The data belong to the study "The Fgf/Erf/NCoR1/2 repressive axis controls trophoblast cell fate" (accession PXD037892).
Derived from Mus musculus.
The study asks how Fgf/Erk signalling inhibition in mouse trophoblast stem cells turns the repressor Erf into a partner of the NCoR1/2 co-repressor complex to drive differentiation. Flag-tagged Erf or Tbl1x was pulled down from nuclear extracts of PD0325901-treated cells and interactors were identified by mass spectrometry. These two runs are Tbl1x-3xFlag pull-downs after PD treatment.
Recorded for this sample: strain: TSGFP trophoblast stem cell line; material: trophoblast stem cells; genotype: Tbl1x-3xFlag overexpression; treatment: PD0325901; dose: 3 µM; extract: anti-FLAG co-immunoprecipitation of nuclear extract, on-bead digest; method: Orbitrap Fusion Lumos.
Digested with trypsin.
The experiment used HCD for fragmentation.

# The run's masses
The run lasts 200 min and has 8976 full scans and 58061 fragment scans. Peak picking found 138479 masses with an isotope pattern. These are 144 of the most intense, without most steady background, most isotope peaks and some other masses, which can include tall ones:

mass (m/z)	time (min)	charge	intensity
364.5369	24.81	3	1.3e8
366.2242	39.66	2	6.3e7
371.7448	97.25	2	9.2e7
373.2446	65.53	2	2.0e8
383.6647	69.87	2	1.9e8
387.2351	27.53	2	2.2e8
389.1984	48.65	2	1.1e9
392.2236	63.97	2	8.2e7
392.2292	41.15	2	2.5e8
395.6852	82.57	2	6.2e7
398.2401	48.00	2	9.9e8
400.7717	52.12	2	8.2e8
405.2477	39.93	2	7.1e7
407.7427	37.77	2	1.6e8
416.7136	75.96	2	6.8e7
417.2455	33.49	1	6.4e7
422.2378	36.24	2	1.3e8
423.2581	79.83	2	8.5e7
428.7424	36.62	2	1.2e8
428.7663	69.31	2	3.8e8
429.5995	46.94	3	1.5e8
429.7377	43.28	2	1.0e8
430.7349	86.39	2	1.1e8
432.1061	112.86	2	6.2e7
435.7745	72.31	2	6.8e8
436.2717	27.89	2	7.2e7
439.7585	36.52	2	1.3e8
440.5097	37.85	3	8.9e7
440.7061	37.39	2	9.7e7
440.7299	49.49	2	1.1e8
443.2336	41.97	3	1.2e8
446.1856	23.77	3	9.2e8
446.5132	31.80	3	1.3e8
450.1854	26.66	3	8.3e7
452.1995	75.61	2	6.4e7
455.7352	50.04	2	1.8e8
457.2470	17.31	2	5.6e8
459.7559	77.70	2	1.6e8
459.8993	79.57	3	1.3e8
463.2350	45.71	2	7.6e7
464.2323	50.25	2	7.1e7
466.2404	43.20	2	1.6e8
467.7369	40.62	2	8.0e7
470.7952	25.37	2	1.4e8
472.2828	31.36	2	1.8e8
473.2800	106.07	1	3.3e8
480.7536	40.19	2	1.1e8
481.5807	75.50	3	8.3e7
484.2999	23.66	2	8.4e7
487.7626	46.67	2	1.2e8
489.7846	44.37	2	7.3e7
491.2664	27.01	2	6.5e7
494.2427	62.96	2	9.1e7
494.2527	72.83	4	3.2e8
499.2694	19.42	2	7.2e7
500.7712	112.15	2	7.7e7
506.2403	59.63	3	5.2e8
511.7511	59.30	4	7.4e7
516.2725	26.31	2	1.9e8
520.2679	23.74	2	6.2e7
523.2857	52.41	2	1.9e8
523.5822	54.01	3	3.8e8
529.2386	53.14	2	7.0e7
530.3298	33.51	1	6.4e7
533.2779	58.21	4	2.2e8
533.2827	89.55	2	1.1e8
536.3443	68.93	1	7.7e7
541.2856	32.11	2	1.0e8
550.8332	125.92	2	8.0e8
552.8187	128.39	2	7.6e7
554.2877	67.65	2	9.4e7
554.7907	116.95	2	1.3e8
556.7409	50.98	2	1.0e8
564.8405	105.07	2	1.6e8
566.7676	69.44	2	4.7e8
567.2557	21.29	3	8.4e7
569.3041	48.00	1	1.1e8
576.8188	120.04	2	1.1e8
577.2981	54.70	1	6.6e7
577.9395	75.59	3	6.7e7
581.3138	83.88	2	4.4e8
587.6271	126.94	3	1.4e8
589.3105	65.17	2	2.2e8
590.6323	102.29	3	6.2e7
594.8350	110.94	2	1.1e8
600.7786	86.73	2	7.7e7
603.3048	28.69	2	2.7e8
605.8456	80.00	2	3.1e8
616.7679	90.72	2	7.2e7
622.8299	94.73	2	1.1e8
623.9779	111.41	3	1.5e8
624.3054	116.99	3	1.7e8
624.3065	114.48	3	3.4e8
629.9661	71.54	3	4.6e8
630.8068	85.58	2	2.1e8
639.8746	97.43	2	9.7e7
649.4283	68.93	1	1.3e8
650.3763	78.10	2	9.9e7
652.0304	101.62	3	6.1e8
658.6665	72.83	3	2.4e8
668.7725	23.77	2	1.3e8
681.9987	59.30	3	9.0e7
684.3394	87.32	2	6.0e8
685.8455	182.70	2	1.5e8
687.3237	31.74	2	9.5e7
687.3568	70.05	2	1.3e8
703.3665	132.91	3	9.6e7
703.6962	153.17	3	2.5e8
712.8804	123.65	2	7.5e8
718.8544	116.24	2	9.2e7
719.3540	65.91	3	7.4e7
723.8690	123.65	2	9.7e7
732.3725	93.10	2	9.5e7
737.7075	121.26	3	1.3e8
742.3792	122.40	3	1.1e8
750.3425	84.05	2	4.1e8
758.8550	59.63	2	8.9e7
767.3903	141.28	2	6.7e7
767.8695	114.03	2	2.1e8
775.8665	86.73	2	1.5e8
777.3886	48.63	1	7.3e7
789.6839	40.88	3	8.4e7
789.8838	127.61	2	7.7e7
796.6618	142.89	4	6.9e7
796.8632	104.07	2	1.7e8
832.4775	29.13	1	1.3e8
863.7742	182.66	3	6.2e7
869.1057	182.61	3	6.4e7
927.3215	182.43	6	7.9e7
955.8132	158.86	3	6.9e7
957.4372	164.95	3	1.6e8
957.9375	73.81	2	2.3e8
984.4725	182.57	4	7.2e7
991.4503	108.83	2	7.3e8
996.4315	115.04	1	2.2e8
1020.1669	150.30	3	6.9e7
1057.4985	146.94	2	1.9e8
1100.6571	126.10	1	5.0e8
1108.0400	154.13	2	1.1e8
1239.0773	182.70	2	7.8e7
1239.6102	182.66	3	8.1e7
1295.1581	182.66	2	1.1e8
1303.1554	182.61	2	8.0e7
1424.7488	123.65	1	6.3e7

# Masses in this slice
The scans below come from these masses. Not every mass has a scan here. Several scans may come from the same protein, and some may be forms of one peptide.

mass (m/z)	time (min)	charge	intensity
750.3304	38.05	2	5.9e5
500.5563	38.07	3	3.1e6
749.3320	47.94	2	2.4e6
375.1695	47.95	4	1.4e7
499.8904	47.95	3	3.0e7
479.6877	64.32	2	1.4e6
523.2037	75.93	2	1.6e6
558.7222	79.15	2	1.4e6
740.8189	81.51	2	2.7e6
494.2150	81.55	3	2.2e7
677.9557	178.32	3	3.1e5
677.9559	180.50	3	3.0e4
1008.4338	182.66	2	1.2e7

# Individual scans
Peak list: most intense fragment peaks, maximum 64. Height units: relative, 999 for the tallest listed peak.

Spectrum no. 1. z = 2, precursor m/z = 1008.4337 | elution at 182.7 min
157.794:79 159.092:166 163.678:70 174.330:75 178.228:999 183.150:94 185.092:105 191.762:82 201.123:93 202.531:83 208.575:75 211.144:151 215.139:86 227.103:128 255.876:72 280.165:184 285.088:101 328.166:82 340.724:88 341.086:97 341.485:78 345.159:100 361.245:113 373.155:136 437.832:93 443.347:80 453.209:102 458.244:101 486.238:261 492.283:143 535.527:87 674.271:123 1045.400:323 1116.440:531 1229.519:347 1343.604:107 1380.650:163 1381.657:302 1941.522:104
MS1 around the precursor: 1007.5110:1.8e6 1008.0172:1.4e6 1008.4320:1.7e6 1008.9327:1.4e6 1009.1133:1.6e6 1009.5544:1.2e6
First choice: WDPSGMLLASC(mmts)SDDMTLK
P(correct): 0.90
Marked peaks: 361.245 [y3]; 492.283 [y4]; 1045.400 [y9]; 1116.440 [y10]; 1229.519 [y11]; 373.155 [PSGM internal]; 486.238 [PSGML internal]; 159.092 [imm W]

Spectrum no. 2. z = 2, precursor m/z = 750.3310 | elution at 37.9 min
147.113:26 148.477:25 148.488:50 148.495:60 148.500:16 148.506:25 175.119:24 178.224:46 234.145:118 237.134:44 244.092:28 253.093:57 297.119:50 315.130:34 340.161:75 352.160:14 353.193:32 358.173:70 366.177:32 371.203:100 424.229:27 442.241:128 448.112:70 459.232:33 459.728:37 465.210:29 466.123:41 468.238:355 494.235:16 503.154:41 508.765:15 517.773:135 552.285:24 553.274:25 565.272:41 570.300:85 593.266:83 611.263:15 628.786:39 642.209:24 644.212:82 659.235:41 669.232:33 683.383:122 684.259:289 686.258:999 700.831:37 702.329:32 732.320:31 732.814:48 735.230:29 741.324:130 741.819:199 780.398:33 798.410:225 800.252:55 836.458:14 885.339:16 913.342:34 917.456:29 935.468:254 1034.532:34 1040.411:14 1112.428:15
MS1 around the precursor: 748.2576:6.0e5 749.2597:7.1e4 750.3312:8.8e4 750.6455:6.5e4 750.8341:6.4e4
First choice: QDAC(triox)VHDLQAHSK
P(correct): 0.90
Marked peaks: 147.113 [y1]; 234.145 [y2]; 371.203 [y3]; 442.241 [y4]; 570.300 [y5]; 683.383 [y6]; 798.410 [y7]; 935.468 [y8]; 468.238 [y8++]; 1034.532 [y9]; 517.773 [y9++]; 593.266 [y10++]; 628.786 [y11++]; 244.092 [b2]; 315.130 [b3]; 466.123 [b4]; 353.193 [y3-H2O]; 424.229 [y4-H2O]; 552.285 [y5-H2O]; 553.274 [y5-NH3]; 780.398 [y7-H2O]; 917.456 [y8-H2O]; 459.232 [y8-H2O++]; 459.728 [y8-NH3++]; 508.765 [y9-H2O++]; 297.119 [b3-H2O]; 448.112 [b4-H2O]; 800.252 [b7-NH3]; 913.342 [b8-NH3]; 1040.411 [b9-H2O]; 1112.428 [b10-NH3]; 741.324 [precursor-H2O++]; 741.819 [precursor-NH3++]; 237.134 [VH internal]; 253.093 [HD internal]; 352.160 [VHD internal]; 366.177 [HDL internal]; 494.235 [HDLQ internal]; 503.154 [C(triox)VHD internal]

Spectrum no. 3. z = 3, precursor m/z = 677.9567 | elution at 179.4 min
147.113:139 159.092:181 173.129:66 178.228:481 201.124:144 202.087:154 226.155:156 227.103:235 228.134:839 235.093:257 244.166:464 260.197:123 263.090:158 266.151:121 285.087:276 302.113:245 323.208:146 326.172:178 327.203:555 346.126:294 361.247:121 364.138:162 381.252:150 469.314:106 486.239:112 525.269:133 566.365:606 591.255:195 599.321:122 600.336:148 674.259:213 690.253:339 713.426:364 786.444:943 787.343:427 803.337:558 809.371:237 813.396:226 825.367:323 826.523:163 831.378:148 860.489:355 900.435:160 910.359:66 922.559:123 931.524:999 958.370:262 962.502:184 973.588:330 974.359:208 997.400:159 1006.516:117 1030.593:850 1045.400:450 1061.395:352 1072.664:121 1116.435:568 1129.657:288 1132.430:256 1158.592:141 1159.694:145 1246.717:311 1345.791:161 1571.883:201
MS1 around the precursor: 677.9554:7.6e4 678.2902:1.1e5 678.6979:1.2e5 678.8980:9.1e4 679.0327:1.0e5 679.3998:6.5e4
Relative to scan 1, this peptide measures about 16.00 Da heavier. Recurring here: scan 1's y3. Shifted by that mass: that scan's y9 to 1061.395, y10 to 1132.430.
First choice: WDPSGMLLASC(mmts)SDDM(ox)TLK
P(correct): 0.70
Other contenders: WDPSGM(ox)LLASC(mmts)SDDMTLK, probability 0.25
These differ only in where the modification sits.
Marked peaks for the leading candidate: 147.113 [y1]; 260.197 [y2]; 361.247 [y3]; 825.367 [y7]; 974.359 [y8]; 1061.395 [y9]; 1132.430 [y10]; 302.113 [b2]; 674.259 [b6]; 787.343 [b7]; 900.435 [b8]; 910.359 [y8-CH4SO]; 997.400 [y9-CH4SO]; 159.092 [imm W]
Looks chimeric with: LNVVAFLNELPK, 2+, precursor 678.90. Ions: 228.134 [b2]; 244.166 [y2]; 327.203 [b3]; 600.336 [y5]; 860.489 [y7]; 931.524 [y8]; 1030.593 [y9]; 1129.657 [y10]

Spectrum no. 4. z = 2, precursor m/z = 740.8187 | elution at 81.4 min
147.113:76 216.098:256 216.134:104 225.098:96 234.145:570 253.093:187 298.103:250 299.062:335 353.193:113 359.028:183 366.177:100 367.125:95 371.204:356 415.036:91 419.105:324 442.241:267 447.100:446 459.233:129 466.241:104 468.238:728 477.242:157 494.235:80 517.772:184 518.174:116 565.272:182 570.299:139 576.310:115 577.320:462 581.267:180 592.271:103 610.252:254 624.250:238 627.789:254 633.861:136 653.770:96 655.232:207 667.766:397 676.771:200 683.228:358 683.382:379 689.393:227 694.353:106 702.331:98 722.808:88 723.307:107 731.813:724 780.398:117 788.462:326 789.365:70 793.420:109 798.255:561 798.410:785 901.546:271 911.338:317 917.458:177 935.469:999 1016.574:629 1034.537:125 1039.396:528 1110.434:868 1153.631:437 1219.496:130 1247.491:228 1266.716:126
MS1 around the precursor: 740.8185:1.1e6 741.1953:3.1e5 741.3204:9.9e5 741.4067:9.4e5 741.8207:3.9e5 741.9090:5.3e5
Relative to scan 2, the neutral mass is about 19.02 Da lighter. The peaks in common include that scan's y4, y5, y6, y7, y8, y8++, y9 and y9++. Shifted by that mass: that scan's b4 to 447.100.
First choice: (pyro)-QDAC(mmts)VHDLQAHSK
P(correct): 0.99
Marked peaks: 147.113 [y1]; 234.145 [y2]; 371.204 [y3]; 442.241 [y4]; 570.299 [y5]; 683.382 [y6]; 798.410 [y7]; 935.469 [y8]; 468.238 [y8++]; 1034.537 [y9]; 517.772 [y9++]; 592.271 [y10++]; 627.789 [y11++]; 298.103 [b3]; 447.100 [b4]; 683.228 [b6]; 798.255 [b7]; 911.338 [b8]; 1039.396 [b9]; 1110.434 [b10]; 1247.491 [b11]; 624.250 [b11++]; 667.766 [b12++]; 216.134 [y2-H2O]; 353.193 [y3-H2O]; 780.398 [y7-H2O]; 917.458 [y8-H2O]; 459.233 [y8-H2O++]; 419.105 [a4]; 655.232 [a6]; 1219.496 [a11]; 731.813 [precursor-H2O++]; 225.098 [HS internal]; 253.093 [HD internal]; 366.177 [HDL internal]; 494.235 [HDLQ internal]
Looks chimeric with: SQIHDIVLVGGSTR, 2+, precursor 741.41. Ions: 216.098 [b2]; 466.241 [b4]; 477.242 [y5]; 576.310 [y6]; 581.267 [b5]; 689.393 [y7]; 694.353 [b6]; 788.462 [y8]; 793.420 [b7]; 901.546 [y9]; 1016.574 [y10]; 1153.631 [y11]; 1266.716 [y12]

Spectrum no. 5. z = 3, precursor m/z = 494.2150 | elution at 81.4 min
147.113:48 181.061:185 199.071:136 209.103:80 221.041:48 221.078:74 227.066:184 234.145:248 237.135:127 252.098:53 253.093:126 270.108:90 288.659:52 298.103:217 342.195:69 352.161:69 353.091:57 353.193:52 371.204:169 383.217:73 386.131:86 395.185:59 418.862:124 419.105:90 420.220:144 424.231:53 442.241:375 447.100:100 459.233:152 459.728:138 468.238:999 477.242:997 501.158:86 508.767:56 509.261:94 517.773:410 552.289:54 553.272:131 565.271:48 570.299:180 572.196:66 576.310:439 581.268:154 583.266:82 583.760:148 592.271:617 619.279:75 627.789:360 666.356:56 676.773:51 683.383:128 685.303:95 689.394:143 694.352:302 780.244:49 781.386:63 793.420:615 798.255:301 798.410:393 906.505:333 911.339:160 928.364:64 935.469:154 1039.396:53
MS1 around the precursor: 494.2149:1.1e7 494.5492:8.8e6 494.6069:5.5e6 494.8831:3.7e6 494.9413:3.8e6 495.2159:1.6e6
The same neutral mass as scan 4, at another charge and at about the same time. Recurring here: that scan's y5, y6, y7, y8, y8++, y9++, y10++ and y11++.
First choice: (pyro)-QDAC(mmts)VHDLQAHSK
P(correct): 0.99
Marked peaks: 147.113 [y1]; 234.145 [y2]; 371.204 [y3]; 442.241 [y4]; 570.299 [y5]; 683.383 [y6]; 342.195 [y6++]; 798.410 [y7]; 935.469 [y8]; 468.238 [y8++]; 517.773 [y9++]; 592.271 [y10++]; 395.185 [y10+++]; 627.789 [y11++]; 418.862 [y11+++]; 685.303 [y12++]; 227.066 [b2]; 298.103 [b3]; 447.100 [b4]; 798.255 [b7]; 911.339 [b8]; 1039.396 [b9]; 353.193 [y3-H2O]; 424.231 [y4-H2O]; 552.289 [y5-H2O]; 553.272 [y5-NH3]; 666.356 [y6-NH3]; 781.386 [y7-NH3]; 459.233 [y8-H2O++]; 459.728 [y8-NH3++]; 508.767 [y9-H2O++]; 509.261 [y9-NH3++]; 583.266 [y10-H2O++]; 583.760 [y10-NH3++]; 619.279 [y11-NH3++]; 780.244 [b7-H2O]; 199.071 [a2]; 270.108 [a3]; 419.105 [a4]; 209.103 [AH internal]; 221.041 [AC(mmts) internal]; 237.135 [VH internal]; 253.093 [HD internal]; 352.161 [VHD internal]; 386.131 [C(mmts)VH internal]; 501.158 [C(mmts)VHD internal]
Looks chimeric with: SQIHDIVLVGGSTR, 3+, precursor 494.61. Ions: 420.220 [y4]; 477.242 [y5]; 576.310 [y6]; 581.268 [b5]; 689.394 [y7]; 694.352 [b6]; 793.420 [b7]; 906.505 [b8]

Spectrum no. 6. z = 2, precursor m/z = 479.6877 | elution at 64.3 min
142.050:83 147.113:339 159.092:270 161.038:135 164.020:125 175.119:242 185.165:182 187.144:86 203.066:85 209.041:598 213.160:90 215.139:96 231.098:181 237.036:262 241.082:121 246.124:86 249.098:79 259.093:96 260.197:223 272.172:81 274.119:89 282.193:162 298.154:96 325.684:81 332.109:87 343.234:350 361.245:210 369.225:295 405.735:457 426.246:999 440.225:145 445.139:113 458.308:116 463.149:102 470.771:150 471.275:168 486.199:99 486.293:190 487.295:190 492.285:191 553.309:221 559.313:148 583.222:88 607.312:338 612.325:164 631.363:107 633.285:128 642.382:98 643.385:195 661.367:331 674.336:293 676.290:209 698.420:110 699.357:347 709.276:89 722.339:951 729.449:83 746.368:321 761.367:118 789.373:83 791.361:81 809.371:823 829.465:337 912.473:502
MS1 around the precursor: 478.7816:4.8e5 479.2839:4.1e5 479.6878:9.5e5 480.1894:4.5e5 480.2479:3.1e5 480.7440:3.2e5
First choice: C(mmts)SDDMTLK
P(correct): 0.99
Marked peaks: 147.113 [y1]; 260.197 [y2]; 361.245 [y3]; 492.285 [y4]; 607.312 [y5]; 722.339 [y6]; 809.371 [y7]; 237.036 [b2]; 343.234 [y3-H2O]; 791.361 [y7-H2O]; 209.041 [a2]; 463.149 [DDMT internal]

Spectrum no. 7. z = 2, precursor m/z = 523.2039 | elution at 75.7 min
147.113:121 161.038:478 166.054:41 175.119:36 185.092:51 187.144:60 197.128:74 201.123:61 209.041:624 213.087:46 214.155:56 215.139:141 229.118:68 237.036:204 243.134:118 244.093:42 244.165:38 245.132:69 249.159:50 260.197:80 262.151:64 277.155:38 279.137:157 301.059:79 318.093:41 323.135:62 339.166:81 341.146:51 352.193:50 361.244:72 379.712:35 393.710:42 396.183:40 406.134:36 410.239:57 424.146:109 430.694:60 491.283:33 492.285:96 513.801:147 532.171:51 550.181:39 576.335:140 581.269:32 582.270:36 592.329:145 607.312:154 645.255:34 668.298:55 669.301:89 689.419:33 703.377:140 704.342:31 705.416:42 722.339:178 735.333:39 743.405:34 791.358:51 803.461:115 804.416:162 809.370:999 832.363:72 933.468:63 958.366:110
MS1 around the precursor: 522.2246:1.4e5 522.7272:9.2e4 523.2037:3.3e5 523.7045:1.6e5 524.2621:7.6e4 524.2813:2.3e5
Relative to scan 6, the neutral mass is about 87.03 Da heavier. The peaks in common include scan 6's y1, y2, y3, y4, y5, y6 and y7.
First choice: SC(mmts)SDDMTLK
P(correct): 0.99
Marked peaks: 147.113 [y1]; 260.197 [y2]; 361.244 [y3]; 492.285 [y4]; 607.312 [y5]; 722.339 [y6]; 809.370 [y7]; 958.366 [y8]; 237.036 [b2]; 791.358 [y7-H2O]; 396.183 [y7-H2O++]; 209.041 [a2]; 187.144 [TL-CO internal]; 197.128 [TL-H2O internal]; 215.139 [TL internal]; 318.093 [SDD internal]

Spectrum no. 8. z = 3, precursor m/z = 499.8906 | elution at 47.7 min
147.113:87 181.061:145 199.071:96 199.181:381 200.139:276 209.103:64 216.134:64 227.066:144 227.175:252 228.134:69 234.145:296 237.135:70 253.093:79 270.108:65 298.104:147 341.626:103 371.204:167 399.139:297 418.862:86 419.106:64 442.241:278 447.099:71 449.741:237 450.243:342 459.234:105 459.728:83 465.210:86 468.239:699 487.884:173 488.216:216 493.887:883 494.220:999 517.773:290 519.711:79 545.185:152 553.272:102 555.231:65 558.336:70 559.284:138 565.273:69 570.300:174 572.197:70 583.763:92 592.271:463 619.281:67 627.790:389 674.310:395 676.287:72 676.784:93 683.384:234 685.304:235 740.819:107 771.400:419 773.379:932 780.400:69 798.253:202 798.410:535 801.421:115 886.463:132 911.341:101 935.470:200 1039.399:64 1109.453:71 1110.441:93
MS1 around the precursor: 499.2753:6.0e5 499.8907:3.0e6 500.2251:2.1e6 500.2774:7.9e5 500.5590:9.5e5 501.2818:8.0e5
Compared with scan 2, this peptide measures about 2.00 Da lighter. The peaks in common include scan 2's y3, y4, y5, y6, y7, y8, y8++ and y9++. Shifted by that mass, divided by the ion's charge: that scan's y10++ to 592.271, y11++ to 627.790.
First choice: QDAC(mmts)VHDLQAHSK
P(correct): 0.99
Marked peaks: 147.113 [y1]; 234.145 [y2]; 371.204 [y3]; 442.241 [y4]; 570.300 [y5]; 683.384 [y6]; 798.410 [y7]; 935.470 [y8]; 468.239 [y8++]; 517.773 [y9++]; 592.271 [y10++]; 627.790 [y11++]; 418.862 [y11+++]; 685.304 [y12++]; 216.134 [y2-H2O]; 553.272 [y5-NH3]; 780.400 [y7-H2O]; 459.234 [y8-H2O++]; 459.728 [y8-NH3++]; 583.763 [y10-NH3++]; 619.281 [y11-NH3++]; 676.784 [y12-NH3++]; 227.066 [b2-NH3]; 298.104 [b3-NH3]; 447.099 [b4-NH3]; 545.185 [b5-H2O]; 341.626 [b6-H2O++]; 798.253 [b7-NH3]; 399.139 [b7-H2O++]; 911.341 [b8-NH3]; 1039.399 [b9-NH3]; 519.711 [b9-H2O++]; 1109.453 [b10-H2O]; 1110.441 [b10-NH3]; 555.231 [b10-H2O++]; 493.887 [precursor-H2O+++]; 494.220 [precursor-NH3+++]; 209.103 [AH internal]; 237.135 [VH internal]; 253.093 [HD internal]; 450.243 [LQAH internal]

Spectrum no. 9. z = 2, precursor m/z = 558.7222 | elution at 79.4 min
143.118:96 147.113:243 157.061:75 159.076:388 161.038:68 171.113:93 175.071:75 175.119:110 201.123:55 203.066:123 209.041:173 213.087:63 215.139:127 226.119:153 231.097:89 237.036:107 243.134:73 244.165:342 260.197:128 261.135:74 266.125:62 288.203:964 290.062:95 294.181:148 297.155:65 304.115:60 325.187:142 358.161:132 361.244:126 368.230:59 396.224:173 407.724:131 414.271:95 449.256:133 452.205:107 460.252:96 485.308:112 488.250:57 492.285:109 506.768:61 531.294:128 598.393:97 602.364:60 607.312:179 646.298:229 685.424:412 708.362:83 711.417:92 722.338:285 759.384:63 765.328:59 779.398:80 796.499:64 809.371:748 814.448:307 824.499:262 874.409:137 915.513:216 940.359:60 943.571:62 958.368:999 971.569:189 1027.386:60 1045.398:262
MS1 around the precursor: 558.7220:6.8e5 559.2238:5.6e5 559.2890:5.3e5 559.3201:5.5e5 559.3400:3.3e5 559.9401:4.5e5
Compared with scan 7, the neutral mass is about 71.04 Da heavier. Recurring here: that scan's y1, y2, y3, y4, y5, y6, y7 and y8.
First choice: ASC(mmts)SDDMTLK
P(correct): 0.99
Marked peaks: 147.113 [y1]; 260.197 [y2]; 361.244 [y3]; 492.285 [y4]; 607.312 [y5]; 722.338 [y6]; 809.371 [y7]; 958.368 [y8]; 1045.398 [y9]; 159.076 [b2]; 940.359 [y8-H2O]; 1027.386 [y9-H2O]; 290.062 [b3-H2O]

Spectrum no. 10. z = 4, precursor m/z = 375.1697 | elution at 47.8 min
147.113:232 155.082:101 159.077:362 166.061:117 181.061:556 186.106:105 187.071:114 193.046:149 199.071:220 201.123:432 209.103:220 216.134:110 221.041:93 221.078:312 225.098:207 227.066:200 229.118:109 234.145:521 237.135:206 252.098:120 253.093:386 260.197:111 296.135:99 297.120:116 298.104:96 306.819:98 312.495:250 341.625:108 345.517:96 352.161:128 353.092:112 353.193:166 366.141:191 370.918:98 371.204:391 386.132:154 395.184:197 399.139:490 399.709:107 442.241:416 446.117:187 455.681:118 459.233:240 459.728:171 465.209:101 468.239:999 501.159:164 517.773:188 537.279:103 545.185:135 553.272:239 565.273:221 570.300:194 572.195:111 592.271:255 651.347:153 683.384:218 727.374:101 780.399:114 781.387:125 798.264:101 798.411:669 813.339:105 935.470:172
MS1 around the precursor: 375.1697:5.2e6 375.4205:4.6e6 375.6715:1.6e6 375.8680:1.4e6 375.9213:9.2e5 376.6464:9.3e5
Same neutral mass as scan 8, at another charge and at about the same time. Shared peaks include scan 8's y4, y5, y6, y7, y8, y8++, y9++ and y10++.
First choice: QDAC(mmts)VHDLQAHSK
P(correct): 0.99
Marked peaks: 147.113 [y1]; 234.145 [y2]; 371.204 [y3]; 186.106 [y3++]; 442.241 [y4]; 570.300 [y5]; 683.384 [y6]; 798.411 [y7]; 399.709 [y7++]; 935.470 [y8]; 468.239 [y8++]; 312.495 [y8+++]; 517.773 [y9++]; 345.517 [y9+++]; 592.271 [y10++]; 395.184 [y10+++]; 216.134 [y2-H2O]; 353.193 [y3-H2O]; 553.272 [y5-NH3]; 780.399 [y7-H2O]; 781.387 [y7-NH3]; 459.233 [y8-H2O++]; 459.728 [y8-NH3++]; 227.066 [b2-NH3]; 297.120 [b3-H2O]; 298.104 [b3-NH3]; 446.117 [b4-H2O]; 545.185 [b5-H2O]; 341.625 [b6-H2O++]; 399.139 [b7-H2O++]; 455.681 [b8-H2O++]; 370.918 [precursor-NH3++++]; 159.077 [DA-CO internal]; 187.071 [DA internal]; 193.046 [AC(mmts)-CO internal]; 201.123 [DL-CO internal]; 209.103 [AH internal]; 221.041 [AC(mmts) internal]; 225.098 [HS internal]; 229.118 [DL internal]; 237.135 [VH internal]; 253.093 [HD internal]; 296.135 [AHS internal]; 352.161 [VHD internal]; 386.132 [C(mmts)VH internal]; 501.159 [C(mmts)VHD internal]

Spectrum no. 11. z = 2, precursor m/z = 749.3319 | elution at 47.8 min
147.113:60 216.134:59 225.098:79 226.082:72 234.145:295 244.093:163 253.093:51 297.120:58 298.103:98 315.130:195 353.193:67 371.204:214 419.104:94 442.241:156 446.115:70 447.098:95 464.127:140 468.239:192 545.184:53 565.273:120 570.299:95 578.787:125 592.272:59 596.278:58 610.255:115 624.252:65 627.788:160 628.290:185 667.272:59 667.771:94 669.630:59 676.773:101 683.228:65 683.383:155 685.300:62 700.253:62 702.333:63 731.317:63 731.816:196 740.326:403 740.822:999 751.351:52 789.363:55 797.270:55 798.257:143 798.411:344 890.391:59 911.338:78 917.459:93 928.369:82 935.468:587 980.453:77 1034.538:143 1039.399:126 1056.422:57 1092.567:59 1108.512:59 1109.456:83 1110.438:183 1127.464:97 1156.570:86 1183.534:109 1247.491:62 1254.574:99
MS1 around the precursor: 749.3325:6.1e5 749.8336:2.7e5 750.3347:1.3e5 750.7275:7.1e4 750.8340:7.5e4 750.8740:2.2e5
Same neutral mass as scan 10, at another charge and at about the same time. The peaks in common include scan 10's y3, y4, y5, y6, y7, y8, y8++ and y10++.
First choice: QDAC(mmts)VHDLQAHSK
P(correct): 0.99
Marked peaks: 147.113 [y1]; 234.145 [y2]; 371.204 [y3]; 442.241 [y4]; 570.299 [y5]; 683.383 [y6]; 798.411 [y7]; 935.468 [y8]; 468.239 [y8++]; 1034.538 [y9]; 1183.534 [y10]; 592.272 [y10++]; 1254.574 [y11]; 627.788 [y11++]; 685.300 [y12++]; 244.093 [b2]; 315.130 [b3]; 464.127 [b4]; 700.253 [b6]; 928.369 [b8]; 1056.422 [b9]; 1127.464 [b10]; 216.134 [y2-H2O]; 353.193 [y3-H2O]; 917.459 [y8-H2O]; 226.082 [b2-H2O]; 297.120 [b3-H2O]; 298.103 [b3-NH3]; 446.115 [b4-H2O]; 447.098 [b4-NH3]; 545.184 [b5-H2O]; 683.228 [b6-NH3]; 797.270 [b7-H2O]; 798.257 [b7-NH3]; 911.338 [b8-NH3]; 1039.399 [b9-NH3]; 1109.456 [b10-H2O]; 1110.438 [b10-NH3]; 1247.491 [b11-NH3]; 624.252 [b11-NH3++]; 667.272 [b12-H2O++]; 667.771 [b12-NH3++]; 740.326 [precursor-H2O++]; 740.822 [precursor-NH3++]; 225.098 [HS internal]; 253.093 [HD internal]; 628.290 [y11++ 13C]

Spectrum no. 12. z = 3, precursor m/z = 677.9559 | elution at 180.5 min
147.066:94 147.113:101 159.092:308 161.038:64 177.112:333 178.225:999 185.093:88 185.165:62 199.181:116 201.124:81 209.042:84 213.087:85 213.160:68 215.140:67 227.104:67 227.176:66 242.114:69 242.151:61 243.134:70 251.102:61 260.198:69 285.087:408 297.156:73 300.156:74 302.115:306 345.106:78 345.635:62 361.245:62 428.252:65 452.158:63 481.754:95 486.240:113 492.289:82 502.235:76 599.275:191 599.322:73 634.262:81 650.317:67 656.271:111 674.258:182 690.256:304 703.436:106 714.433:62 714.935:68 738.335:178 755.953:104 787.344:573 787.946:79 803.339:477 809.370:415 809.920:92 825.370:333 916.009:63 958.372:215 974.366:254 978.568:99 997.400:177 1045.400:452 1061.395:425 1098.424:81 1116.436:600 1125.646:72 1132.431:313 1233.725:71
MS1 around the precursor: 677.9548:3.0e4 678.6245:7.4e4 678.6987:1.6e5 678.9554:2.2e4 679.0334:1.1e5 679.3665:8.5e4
Relative to scan 1, this peptide measures about 15.99 Da heavier. Shared peaks include scan 1's y3, y4, y9 and y10.
First choice: WDPSGM(ox)LLASC(mmts)SDDMTLK
P(correct): 0.75
Other contenders: WDPSGMLLASC(mmts)SDDM(ox)TLK, probability 0.25
These differ only in where the modification sits.
Marked peaks for the leading candidate: 147.113 [y1]; 260.198 [y2]; 361.245 [y3]; 492.289 [y4]; 809.370 [y7]; 958.372 [y8]; 1045.400 [y9]; 1116.436 [y10]; 302.115 [b2]; 690.256 [b6]; 803.339 [b7]; 1098.424 [y10-H2O]; 242.114 [PSG internal]; 502.235 [PSGM(ox)L internal]; 159.092 [imm W]

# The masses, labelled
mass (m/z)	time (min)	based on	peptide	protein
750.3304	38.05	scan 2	QDAC(triox)VHDLQAHSK	Tbl1x
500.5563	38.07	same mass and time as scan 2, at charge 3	QDAC(triox)VHDLQAHSK	Tbl1x
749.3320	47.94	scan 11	QDAC(mmts)VHDLQAHSK	Tbl1x
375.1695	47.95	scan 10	QDAC(mmts)VHDLQAHSK	Tbl1x
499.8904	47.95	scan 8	QDAC(mmts)VHDLQAHSK	Tbl1x
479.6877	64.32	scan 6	C(mmts)SDDMTLK	Tbl1x (or a close relative)
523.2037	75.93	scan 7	SC(mmts)SDDMTLK	Tbl1x (or a close relative)
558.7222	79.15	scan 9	ASC(mmts)SDDMTLK	Tbl1x (or a close relative)
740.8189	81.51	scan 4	(pyro)-QDAC(mmts)VHDLQAHSK	Tbl1x
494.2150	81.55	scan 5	(pyro)-QDAC(mmts)VHDLQAHSK	Tbl1x
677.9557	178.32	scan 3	WDPSGMLLASC(mmts)SDDM(ox)TLK (site uncertain)	Tbl1x
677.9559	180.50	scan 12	WDPSGM(ox)LLASC(mmts)SDDMTLK (site uncertain)	Tbl1x
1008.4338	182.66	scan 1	WDPSGMLLASC(mmts)SDDMTLK	Tbl1x

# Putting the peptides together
- Scans 1, 2, 3, 4, 5, 6, 7, 8, 9, 10, 11 and 12: 5 peptides of F-box-like/WD repeat-containing protein TBL1X (Tbl1x, Q9QXE7). These scans cover residues 370-387 and 393-405 of its 527 residues. 3 of the peptides could also come from a close relative.